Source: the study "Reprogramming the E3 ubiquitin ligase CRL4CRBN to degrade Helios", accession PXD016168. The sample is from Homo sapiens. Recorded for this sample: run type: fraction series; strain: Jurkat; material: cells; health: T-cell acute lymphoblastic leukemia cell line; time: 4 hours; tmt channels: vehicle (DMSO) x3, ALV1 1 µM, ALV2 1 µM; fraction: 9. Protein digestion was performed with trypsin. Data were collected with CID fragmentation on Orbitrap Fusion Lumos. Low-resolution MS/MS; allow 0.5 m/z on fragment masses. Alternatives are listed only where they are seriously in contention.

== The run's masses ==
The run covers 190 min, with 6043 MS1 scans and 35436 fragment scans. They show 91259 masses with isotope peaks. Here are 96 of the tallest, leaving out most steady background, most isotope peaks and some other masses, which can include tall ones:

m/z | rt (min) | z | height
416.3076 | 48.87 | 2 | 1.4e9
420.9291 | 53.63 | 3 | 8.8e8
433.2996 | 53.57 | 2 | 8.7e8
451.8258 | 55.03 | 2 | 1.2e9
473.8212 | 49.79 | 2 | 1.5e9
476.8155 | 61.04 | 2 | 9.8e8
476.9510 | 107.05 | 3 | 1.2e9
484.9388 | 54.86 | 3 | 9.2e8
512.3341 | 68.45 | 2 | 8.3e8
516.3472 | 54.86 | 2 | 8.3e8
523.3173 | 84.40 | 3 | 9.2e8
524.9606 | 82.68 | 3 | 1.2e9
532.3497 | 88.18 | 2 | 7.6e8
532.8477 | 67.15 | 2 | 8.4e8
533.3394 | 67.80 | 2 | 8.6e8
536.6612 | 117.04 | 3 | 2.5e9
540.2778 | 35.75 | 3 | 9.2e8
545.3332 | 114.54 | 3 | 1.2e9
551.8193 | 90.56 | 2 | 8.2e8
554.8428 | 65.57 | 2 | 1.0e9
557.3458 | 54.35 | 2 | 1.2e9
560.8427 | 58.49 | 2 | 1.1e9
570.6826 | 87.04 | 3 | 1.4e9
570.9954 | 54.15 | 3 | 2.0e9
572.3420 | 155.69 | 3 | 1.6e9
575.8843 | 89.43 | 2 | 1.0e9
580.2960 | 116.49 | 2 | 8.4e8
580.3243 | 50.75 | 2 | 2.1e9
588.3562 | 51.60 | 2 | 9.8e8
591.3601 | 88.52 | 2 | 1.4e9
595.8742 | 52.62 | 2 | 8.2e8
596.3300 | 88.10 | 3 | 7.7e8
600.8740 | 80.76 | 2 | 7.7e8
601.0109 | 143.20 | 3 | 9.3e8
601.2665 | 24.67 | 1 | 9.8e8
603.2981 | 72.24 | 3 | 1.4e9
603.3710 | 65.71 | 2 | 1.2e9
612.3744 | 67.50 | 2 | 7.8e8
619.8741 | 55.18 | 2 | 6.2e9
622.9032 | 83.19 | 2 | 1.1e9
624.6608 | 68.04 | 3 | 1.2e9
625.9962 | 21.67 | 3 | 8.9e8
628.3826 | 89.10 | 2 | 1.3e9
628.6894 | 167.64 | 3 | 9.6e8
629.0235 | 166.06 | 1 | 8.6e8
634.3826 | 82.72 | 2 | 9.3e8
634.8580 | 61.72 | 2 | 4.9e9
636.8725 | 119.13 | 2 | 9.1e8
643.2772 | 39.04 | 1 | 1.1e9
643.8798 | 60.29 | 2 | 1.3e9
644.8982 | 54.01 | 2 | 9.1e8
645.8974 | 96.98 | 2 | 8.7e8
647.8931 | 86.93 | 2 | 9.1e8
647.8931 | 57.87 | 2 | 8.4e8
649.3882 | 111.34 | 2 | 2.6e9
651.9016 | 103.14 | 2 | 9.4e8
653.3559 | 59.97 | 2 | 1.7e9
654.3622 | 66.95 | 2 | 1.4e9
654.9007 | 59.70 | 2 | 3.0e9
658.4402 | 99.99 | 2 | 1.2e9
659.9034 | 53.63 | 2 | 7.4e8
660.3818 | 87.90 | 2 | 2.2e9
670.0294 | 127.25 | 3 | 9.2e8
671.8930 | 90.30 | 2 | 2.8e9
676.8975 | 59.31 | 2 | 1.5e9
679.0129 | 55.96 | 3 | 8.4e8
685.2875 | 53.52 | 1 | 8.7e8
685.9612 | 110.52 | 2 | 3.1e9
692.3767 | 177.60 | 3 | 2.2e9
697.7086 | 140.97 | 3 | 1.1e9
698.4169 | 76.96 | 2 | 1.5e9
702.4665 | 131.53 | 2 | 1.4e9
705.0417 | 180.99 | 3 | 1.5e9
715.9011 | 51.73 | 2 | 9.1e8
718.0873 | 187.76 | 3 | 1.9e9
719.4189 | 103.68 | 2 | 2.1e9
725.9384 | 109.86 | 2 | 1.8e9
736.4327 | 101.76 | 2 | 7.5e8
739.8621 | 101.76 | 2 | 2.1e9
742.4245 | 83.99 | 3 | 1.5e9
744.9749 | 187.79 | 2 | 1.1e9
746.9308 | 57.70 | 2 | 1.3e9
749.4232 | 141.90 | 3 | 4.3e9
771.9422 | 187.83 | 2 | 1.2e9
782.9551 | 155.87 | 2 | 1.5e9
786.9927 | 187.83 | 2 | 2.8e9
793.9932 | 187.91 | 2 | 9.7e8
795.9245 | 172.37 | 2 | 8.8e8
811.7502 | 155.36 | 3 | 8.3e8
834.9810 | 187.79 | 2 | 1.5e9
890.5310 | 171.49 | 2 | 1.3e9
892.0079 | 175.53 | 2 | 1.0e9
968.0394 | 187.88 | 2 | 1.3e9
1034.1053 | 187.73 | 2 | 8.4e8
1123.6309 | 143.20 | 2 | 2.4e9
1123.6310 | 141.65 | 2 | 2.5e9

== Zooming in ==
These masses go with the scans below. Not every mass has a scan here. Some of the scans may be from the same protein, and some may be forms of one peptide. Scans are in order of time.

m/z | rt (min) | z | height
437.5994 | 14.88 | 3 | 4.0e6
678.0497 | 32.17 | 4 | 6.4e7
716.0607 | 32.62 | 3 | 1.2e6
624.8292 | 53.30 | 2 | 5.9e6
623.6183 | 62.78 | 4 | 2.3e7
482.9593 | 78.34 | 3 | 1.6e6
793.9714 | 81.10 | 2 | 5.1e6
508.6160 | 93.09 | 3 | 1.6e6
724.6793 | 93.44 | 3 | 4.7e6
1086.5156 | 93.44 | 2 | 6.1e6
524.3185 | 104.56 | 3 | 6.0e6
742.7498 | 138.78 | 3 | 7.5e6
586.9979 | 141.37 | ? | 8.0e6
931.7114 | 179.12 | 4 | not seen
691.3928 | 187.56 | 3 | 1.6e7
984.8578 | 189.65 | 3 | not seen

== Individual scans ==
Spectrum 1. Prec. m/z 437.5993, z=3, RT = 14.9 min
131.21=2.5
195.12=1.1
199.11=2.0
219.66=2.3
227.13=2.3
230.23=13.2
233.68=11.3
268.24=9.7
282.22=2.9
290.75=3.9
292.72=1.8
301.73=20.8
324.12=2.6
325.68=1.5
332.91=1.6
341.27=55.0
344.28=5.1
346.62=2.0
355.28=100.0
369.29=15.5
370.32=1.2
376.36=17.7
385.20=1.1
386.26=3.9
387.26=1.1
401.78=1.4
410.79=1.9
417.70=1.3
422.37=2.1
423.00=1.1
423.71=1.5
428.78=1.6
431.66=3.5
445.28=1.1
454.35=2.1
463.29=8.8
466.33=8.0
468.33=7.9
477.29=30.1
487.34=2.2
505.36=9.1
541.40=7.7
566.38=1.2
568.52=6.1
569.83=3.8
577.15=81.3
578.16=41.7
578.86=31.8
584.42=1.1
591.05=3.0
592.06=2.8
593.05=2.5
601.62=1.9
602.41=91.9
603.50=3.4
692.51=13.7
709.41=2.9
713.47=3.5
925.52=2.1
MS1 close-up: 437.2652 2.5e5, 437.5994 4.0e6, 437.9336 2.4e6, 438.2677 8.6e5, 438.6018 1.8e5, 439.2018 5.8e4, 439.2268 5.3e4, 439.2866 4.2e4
Possible identities:
1. [TMT6plex]-RPPEPEK[TMT6plex] (0.99)
From: Formin-like protein 1 (FMNL1, O95466)
Annotation: 376.36 is y1, 505.36 is y2, 602.41 is y3, 301.73 is y3++, 925.52 is y6, 463.29 is y6++, 386.26 is b1, 290.75 is b3++, 709.41 is b4, 355.28 is b4++, 468.33 is b6++, 487.34 is y2-H2O, 713.47 is y4-H2O, 454.35 is y6-H2O++, 466.33 is b2-NH3, 692.51 is b4-NH3, 387.26 is b1 isotope, 603.50 is y3 isotope

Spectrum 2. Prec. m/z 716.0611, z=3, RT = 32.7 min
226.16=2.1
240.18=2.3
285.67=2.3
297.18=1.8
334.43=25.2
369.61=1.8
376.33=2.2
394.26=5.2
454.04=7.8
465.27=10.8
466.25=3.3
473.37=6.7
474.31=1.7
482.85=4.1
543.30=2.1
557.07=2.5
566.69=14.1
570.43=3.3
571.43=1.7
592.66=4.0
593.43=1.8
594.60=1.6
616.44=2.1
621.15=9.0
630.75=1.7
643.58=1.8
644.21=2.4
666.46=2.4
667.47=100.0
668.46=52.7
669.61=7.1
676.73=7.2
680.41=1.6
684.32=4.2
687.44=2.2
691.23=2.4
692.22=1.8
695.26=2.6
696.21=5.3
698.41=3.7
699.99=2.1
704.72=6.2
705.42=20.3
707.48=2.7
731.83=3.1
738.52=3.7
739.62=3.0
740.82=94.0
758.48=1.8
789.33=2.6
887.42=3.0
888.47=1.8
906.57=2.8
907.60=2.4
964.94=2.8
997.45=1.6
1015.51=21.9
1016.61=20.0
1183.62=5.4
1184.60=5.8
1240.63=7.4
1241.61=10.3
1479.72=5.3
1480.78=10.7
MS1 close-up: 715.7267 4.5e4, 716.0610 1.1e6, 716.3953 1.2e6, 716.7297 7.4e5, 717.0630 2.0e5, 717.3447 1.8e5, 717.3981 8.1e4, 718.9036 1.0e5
Possible identities:
1. [TMT6plex]-GNAAGSAEQPAGPAAPPPK[TMT6plex] (0.99)
From: Formin-like protein 1 (FMNL1, O95466)
Annotation: 376.33 is y1, 473.37 is y2, 570.43 is y3, 285.67 is y3++, 667.47 is y4, 334.43 is y4++, 738.52 is y5, 906.57 is y7, 566.69 is y10++, 543.30 is b4, 687.44 is b6, 758.48 is b7, 887.42 is b8, 1015.51 is b9, 1183.62 is b11, 1240.63 is b12, 621.15 is b12++, 1479.72 is b15, 740.82 is b15++, 474.31 is y2 isotope, 668.46 is y4 isotope, 888.47 is b8 isotope

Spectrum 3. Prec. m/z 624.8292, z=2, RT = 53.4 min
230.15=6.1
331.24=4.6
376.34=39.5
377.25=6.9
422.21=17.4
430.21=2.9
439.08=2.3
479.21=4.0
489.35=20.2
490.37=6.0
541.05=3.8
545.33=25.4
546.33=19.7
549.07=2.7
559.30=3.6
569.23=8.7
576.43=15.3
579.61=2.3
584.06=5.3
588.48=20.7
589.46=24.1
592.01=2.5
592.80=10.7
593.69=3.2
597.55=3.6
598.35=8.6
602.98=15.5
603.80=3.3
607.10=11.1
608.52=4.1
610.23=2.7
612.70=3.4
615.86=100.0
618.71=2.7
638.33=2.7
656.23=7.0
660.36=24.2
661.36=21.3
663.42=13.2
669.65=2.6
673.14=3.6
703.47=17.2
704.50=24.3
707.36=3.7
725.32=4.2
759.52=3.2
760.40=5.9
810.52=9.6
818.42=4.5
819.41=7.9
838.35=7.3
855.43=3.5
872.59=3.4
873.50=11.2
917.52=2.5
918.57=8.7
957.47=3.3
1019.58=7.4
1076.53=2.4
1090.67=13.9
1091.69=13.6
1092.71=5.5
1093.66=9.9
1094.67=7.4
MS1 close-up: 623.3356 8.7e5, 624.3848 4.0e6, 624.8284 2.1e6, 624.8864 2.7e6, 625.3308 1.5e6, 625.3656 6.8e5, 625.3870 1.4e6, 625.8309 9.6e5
Possible identities:
1. QYM[Oxidation]FSSLK[TMT6plex] (0.99)
From: X-ray repair cross-complementing protein 5 (XRCC5, P13010)
Annotation: 376.34 is y1, 489.35 is y2, 576.43 is y3, 663.42 is y4, 810.52 is y5, 957.47 is y6, 439.08 is b3, 760.40 is b6, 873.50 is b7, 559.30 is y3-NH3, 422.21 is b3-NH3, 569.23 is b4-NH3, 656.23 is b5-NH3, 855.43 is b7-H2O, 615.86 is p-H2O++, 377.25 is y1 isotope, 490.37 is y2 isotope

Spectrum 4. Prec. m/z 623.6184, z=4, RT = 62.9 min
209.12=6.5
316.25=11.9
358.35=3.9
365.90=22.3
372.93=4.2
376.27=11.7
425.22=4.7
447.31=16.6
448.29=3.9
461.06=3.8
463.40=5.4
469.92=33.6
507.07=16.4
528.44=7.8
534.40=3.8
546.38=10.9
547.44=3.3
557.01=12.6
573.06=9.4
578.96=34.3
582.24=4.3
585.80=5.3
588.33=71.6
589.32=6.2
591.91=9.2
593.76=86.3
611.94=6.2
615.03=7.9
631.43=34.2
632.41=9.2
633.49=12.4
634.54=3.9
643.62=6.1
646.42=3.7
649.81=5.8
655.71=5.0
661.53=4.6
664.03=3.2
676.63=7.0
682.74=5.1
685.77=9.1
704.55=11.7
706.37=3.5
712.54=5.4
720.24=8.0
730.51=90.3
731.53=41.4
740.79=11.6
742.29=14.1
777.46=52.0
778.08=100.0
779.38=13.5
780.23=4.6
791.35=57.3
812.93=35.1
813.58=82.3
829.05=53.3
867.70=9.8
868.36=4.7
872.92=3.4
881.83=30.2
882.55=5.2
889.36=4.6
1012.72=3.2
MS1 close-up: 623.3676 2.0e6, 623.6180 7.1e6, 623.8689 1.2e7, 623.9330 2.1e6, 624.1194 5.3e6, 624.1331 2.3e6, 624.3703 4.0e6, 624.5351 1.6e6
Possible identities:
1. [TMT6plex]-K[TMT6plex]QPSLPLSEDAHPSVAK[TMT6plex] (0.99)
From: BAG family molecular chaperone regulator 5 (BAG5, Q9UL15)
Annotation: 376.27 is y1, 447.31 is y2, 546.38 is y3, 633.49 is y4, 730.51 is y5, 365.90 is y5++, 867.70 is y6, 469.92 is y7++, 591.91 is y9++, 740.79 is y12++, 1012.72 is b5, 507.07 is b5++, 611.94 is b7++, 720.24 is b9++, 777.46 is b10++, 812.93 is b11++, 881.83 is b12++, 588.33 is b12+++, 528.44 is y3-H2O, 712.54 is y5-H2O, 882.55 is b4-NH3, 448.29 is y2 isotope, 547.44 is y3 isotope, 634.54 is y4 isotope, 731.53 is y5 isotope

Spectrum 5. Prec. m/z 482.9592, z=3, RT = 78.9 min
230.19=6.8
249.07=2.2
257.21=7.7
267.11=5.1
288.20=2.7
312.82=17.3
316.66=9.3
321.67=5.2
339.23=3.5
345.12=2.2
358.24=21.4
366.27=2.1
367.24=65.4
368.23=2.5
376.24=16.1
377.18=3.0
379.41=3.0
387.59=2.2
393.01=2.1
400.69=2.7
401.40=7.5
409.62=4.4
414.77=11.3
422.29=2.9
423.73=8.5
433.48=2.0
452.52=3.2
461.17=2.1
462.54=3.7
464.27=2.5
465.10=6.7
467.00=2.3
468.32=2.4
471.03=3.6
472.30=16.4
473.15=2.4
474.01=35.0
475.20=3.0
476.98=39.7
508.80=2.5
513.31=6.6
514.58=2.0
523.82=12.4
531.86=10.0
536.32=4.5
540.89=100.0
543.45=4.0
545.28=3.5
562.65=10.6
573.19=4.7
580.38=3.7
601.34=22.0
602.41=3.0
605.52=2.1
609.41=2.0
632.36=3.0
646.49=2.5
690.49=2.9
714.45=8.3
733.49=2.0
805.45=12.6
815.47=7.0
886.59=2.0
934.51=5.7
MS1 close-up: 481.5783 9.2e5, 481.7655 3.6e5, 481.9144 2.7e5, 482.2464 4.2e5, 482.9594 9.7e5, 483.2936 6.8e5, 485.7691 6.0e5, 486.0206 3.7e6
Possible identities:
1. [TMT6plex]-HPPATLEAIIR (0.99)
From: Lysine-specific demethylase 5C (KDM5C, P41229) (or a close relative)
Annotation: 288.20 is y2, 401.40 is y3, 472.30 is y4, 601.34 is y5, 714.45 is y6, 815.47 is y7, 886.59 is y8, 540.89 is y10++, 464.27 is b2, 632.36 is b4, 316.66 is b4++, 733.49 is b5, 423.73 is b6++, 523.82 is b8++, 580.38 is b9++, 531.86 is y10-H2O++, 414.77 is b6-H2O++, 339.23 is a1, 367.24 is b1 or b5++, 476.98 is p-H2O+++, 473.15 is y4 isotope, 602.41 is y5 isotope

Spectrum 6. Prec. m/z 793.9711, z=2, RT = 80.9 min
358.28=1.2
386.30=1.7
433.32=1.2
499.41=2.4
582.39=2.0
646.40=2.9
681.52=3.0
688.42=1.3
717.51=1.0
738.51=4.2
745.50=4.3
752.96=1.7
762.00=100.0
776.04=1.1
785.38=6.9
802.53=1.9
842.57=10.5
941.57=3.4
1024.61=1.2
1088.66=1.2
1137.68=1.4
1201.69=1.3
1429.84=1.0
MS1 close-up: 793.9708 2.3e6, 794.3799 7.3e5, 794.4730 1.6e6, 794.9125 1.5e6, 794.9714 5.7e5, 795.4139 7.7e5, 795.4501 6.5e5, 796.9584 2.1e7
Possible identities:
1. [TMT6plex]-GVLM[Oxidation]VGPPGTGK[TMT6plex] (0.99)
From: Katanin p60 ATPase-containing subunit A-like 1 (KATNAL1, Q9BW62) (or a close relative)
Annotation: 433.32 is y2, 688.42 is y5, 842.57 is y7, 941.57 is y8, 386.30 is b2, 499.41 is b3, 646.40 is b4, 745.50 is b5, 802.53 is b6

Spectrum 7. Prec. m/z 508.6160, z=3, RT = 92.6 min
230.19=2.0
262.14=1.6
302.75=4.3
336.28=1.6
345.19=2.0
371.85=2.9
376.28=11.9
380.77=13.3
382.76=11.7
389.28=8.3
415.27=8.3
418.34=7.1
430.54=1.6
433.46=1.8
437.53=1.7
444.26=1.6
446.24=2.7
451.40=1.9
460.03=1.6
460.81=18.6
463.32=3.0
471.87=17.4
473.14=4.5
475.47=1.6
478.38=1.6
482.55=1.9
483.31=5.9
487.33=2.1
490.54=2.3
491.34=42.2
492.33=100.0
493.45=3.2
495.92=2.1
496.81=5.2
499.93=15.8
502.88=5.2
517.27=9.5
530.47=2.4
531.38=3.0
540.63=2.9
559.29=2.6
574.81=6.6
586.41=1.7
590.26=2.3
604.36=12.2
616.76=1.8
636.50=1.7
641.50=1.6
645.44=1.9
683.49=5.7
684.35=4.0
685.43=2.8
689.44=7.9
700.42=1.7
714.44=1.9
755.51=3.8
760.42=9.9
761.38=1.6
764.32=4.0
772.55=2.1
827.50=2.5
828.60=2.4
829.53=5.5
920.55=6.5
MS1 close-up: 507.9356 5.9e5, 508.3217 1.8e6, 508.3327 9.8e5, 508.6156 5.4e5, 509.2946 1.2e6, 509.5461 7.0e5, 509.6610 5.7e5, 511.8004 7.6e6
Possible identities:
1. [TMT6plex]-C[Carbamidomethyl]LSVAC[Carbamidomethyl]LDK[TMT6plex] (0.99)
From: Heat shock factor protein 1 (HSF1, Q00613)
Annotation: 376.28 is y1, 491.34 is y2, 604.36 is y3, 302.75 is y3++, 764.32 is y4, 382.76 is y4++, 418.34 is y5++, 590.26 is b3, 689.44 is b4, 345.19 is b4++, 760.42 is b5, 380.77 is b5++, 920.55 is b6, 460.81 is b6++, 517.27 is b7++, 574.81 is b8++, 761.38 is b5 isotope

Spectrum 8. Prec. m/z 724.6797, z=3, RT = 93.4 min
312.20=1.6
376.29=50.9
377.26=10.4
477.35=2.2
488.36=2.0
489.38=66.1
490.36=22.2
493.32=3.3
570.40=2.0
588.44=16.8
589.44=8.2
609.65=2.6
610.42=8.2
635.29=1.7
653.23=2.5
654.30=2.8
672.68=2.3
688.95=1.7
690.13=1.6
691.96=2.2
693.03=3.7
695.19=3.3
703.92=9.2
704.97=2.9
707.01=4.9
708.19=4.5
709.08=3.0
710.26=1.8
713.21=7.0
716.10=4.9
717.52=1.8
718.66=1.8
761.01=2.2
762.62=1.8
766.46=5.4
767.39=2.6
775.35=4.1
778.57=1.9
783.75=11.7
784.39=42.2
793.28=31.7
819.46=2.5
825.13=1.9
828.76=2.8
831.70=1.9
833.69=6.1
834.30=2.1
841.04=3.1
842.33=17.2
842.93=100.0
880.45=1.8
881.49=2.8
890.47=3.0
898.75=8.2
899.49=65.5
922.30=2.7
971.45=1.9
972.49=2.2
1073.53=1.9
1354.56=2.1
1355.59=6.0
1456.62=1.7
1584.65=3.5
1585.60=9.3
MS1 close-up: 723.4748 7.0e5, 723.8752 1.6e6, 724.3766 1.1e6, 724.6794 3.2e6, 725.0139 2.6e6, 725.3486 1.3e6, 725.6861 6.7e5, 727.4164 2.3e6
Possible identities:
1. ETVYC[Carbamidomethyl]LNDDDETEVLK[TMT6plex] (0.99)
From: X-ray repair cross-complementing protein 5 (XRCC5, P13010)
Annotation: 376.29 is y1, 489.38 is y2, 588.44 is y3, 717.52 is y4, 703.92 is y10++, 922.30 is y13++, 493.32 is b4, 653.23 is b5, 766.46 is b6, 1354.56 is b11, 1584.65 is b13, 793.28 is b13++, 842.33 is b14++, 898.75 is b15++, 570.40 is y3-H2O, 783.75 is b13-H2O++, 377.26 is y1 isotope, 490.36 is y2 isotope, 767.39 is b6 isotope

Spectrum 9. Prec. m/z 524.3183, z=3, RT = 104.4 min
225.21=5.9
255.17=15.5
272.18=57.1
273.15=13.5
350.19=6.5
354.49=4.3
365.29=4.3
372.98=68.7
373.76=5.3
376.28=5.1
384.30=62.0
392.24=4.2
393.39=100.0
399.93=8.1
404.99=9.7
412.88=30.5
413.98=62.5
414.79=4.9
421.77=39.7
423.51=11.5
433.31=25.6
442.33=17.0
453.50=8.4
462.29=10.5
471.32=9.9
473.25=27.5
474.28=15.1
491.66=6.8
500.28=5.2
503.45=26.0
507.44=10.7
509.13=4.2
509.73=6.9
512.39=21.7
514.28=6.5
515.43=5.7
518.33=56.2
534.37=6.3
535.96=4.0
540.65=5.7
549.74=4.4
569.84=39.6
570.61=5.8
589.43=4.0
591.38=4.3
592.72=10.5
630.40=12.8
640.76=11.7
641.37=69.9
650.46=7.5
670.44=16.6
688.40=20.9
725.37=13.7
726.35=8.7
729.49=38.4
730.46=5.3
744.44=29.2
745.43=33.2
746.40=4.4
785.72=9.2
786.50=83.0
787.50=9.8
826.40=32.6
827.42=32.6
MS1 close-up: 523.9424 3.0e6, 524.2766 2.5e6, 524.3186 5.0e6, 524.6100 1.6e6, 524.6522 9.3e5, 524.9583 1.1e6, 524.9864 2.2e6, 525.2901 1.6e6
Against scan 6, the neutral mass is about 15.99 Da lighter. The peaks in common include that scan's y2 and y5. Shifted by that mass: scan 6's b4 to 630.40, b5 to 729.49, b6 to 786.50.
Possible identities:
1. [TMT6plex]-GVLMVGPPGTGK[TMT6plex] (0.99)
From: Katanin p60 ATPase-containing subunit A-like 1 (KATNAL1, Q9BW62) (or a close relative)
Annotation: 376.28 is y1, 433.31 is y2, 534.37 is y3, 591.38 is y4, 688.40 is y5, 393.39 is y6++, 421.77 is y7++, 630.40 is b4, 729.49 is b5, 786.50 is b6, 442.33 is b7++, 569.84 is b10++, 670.44 is y5-H2O, 471.32 is y8++ or a3, 518.33 is p-H2O+++, 730.46 is b5 isotope, 787.50 is b6 isotope

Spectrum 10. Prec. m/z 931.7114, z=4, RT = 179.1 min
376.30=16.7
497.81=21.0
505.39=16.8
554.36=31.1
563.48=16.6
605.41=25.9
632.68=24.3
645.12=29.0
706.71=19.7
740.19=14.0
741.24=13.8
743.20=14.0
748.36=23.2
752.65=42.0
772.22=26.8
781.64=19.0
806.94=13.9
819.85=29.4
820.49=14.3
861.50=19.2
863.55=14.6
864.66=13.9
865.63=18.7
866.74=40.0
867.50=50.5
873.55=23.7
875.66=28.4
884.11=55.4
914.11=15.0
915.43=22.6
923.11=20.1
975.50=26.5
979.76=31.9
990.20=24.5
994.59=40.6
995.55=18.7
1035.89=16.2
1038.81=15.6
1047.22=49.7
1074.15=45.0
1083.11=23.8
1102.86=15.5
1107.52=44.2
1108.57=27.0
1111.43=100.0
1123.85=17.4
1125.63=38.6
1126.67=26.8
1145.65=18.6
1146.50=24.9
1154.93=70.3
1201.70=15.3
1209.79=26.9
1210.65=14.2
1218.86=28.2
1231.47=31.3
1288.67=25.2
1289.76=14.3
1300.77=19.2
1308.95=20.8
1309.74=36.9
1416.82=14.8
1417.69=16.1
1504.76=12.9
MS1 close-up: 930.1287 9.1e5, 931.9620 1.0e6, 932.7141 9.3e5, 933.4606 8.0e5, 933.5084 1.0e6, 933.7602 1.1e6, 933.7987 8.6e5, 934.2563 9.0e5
Possible identities:
1. [TMT6plex]-IVYPYEMYQSGANLVQC[Carbamidomethyl]NTRPFDNEEK[TMT6plex] (0.99)
From: Lysine-specific demethylase 5C (KDM5C, P41229)
Annotation: 376.30 is y1, 505.39 is y2, 748.36 is y4, 863.55 is y5, 1107.52 is y7, 554.36 is y7++, 740.19 is y10++, 884.11 is y12++, 990.20 is y14++, 1047.22 is y15++, 1111.43 is y17++, 1154.93 is y18++, 1218.86 is y19++, 867.50 is y20+++, 605.41 is b3, 865.63 is b5, 994.59 is b6, 1125.63 is b7, 1288.67 is b8, 1416.82 is b9, 752.65 is b10++, 873.55 is b13++, 979.76 is b15++, 1123.85 is b17++, 1231.47 is b19++, 1209.79 is y19-H2O++, 995.55 is b6 isotope, 1108.57 is y7 isotope, 1126.67 is b7 isotope, 1289.76 is b8 isotope, 1417.69 is b9 isotope

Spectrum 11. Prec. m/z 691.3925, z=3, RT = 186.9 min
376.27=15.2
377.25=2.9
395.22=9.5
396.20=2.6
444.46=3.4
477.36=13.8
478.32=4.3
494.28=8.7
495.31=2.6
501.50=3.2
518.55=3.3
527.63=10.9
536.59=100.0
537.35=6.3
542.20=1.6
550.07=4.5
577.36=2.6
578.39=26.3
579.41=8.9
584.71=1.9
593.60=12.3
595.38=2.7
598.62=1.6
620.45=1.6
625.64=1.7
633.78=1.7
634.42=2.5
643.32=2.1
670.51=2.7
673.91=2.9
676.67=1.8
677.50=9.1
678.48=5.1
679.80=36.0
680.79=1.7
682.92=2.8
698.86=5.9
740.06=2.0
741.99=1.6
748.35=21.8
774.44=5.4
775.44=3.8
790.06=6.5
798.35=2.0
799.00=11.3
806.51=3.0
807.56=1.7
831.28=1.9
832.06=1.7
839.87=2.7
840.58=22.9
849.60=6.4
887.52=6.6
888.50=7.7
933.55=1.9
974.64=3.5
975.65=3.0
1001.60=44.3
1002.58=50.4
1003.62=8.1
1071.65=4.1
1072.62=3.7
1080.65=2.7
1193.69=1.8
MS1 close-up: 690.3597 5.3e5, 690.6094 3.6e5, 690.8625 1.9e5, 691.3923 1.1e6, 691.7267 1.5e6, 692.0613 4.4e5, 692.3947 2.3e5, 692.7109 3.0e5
Possible identities:
1. [TMT6plex]-IWNMLNPPAEVTTK[TMT6plex] (0.99)
From: X-ray repair cross-complementing protein 5 (XRCC5, P13010)
Annotation: 376.27 is y1, 477.36 is y2, 578.39 is y3, 677.50 is y4, 806.51 is y5, 974.64 is y7, 1071.65 is y8, 536.59 is y8++, 593.60 is y9++, 643.32 is b3, 774.44 is b4, 887.52 is b5, 1001.60 is b6, 550.07 is b7++, 748.35 is b11++, 1080.65 is b7-H2O, 377.25 is y1 isotope, 478.32 is y2 isotope, 579.41 is y3 isotope, 678.48 is y4 isotope, 807.56 is y5 isotope

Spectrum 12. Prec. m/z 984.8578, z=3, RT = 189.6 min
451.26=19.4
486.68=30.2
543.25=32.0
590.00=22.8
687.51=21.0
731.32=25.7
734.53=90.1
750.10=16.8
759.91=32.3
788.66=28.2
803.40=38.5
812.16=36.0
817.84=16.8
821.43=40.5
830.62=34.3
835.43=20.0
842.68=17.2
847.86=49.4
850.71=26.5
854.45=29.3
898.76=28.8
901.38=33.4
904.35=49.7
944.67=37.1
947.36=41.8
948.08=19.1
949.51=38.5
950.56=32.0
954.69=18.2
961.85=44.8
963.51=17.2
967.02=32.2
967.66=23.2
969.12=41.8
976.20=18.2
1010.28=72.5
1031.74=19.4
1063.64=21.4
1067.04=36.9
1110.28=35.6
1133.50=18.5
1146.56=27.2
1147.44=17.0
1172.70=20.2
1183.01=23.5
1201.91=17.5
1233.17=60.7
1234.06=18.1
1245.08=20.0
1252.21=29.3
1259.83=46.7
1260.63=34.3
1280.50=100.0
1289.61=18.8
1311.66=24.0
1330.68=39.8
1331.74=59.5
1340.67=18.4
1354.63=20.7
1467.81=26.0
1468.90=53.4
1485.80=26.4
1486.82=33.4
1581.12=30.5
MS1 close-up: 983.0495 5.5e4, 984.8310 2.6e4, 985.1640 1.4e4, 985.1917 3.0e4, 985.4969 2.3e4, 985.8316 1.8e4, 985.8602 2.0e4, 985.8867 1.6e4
Possible identities:
1. [TMT6plex]-DDEAAAVALSSLIHALDDLDMVAIVR (0.99)
From: X-ray repair cross-complementing protein 5 (XRCC5, P13010)
Annotation: 803.40 is y7, 1146.56 is y10, 1330.68 is y12, 734.53 is y13++, 1183.01 is y23++, 731.32 is b5, 901.38 is b7, 451.26 is b7++, 1172.70 is b10, 1485.80 is b13, 812.16 is b14++, 904.35 is b16++, 961.85 is b17++, 1133.50 is b20++, 1340.67 is b24++, 1354.63 is b12-H2O, 847.86 is y15++ or b15++, 1467.81 is y13 or b13-H2O, 1147.44 is y10 isotope

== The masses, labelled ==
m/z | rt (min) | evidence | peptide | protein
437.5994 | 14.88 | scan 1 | [TMT6plex]-RPPEPEK[TMT6plex] | FMNL1
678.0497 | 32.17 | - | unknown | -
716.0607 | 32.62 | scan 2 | [TMT6plex]-GNAAGSAEQPAGPAAPPPK[TMT6plex] | FMNL1
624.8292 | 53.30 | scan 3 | QYM[Oxidation]FSSLK[TMT6plex] | XRCC5
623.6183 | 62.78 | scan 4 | [TMT6plex]-K[TMT6plex]QPSLPLSEDAHPSVAK[TMT6plex] | BAG5
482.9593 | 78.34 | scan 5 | [TMT6plex]-HPPATLEAIIR | KDM5C (or a close relative)
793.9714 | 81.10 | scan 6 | [TMT6plex]-GVLM[Oxidation]VGPPGTGK[TMT6plex] | KATNAL1 (or a close relative)
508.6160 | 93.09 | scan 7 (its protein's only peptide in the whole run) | [TMT6plex]-C[Carbamidomethyl]LSVAC[Carbamidomethyl]LDK[TMT6plex] | HSF1 (rests on one peptide)
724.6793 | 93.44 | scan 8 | ETVYC[Carbamidomethyl]LNDDDETEVLK[TMT6plex] | XRCC5
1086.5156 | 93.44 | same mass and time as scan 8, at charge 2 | ETVYC[Carbamidomethyl]LNDDDETEVLK[TMT6plex] | XRCC5
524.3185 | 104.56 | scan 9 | [TMT6plex]-GVLMVGPPGTGK[TMT6plex] | KATNAL1 (or a close relative)
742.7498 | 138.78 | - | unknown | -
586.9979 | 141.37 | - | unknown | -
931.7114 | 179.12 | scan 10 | [TMT6plex]-IVYPYEMYQSGANLVQC[Carbamidomethyl]NTRPFDNEEK[TMT6plex] | KDM5C
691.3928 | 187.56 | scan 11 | [TMT6plex]-IWNMLNPPAEVTTK[TMT6plex] | XRCC5
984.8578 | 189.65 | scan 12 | [TMT6plex]-DDEAAAVALSSLIHALDDLDMVAIVR | XRCC5

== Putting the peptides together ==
- Scans 1 and 2: 2 peptides of Formin-like protein 1 (FMNL1, O95466). These scans cover residues 2-20 and 458-464 of its 1100 residues.
- Scans 3, 8, 11 and 12: 4 peptides of X-ray repair cross-complementing protein 5 (XRCC5, P13010). These scans cover residues 292-307, 369-394, 432-439 and 512-525 of its 732 residues.
- Scans 5 and 10: 2 peptides of Lysine-specific demethylase 5C (KDM5C, P41229). These scans cover residues 160-186 and 997-1007 of its 1560 residues. 1 of the peptides could also come from a close relative.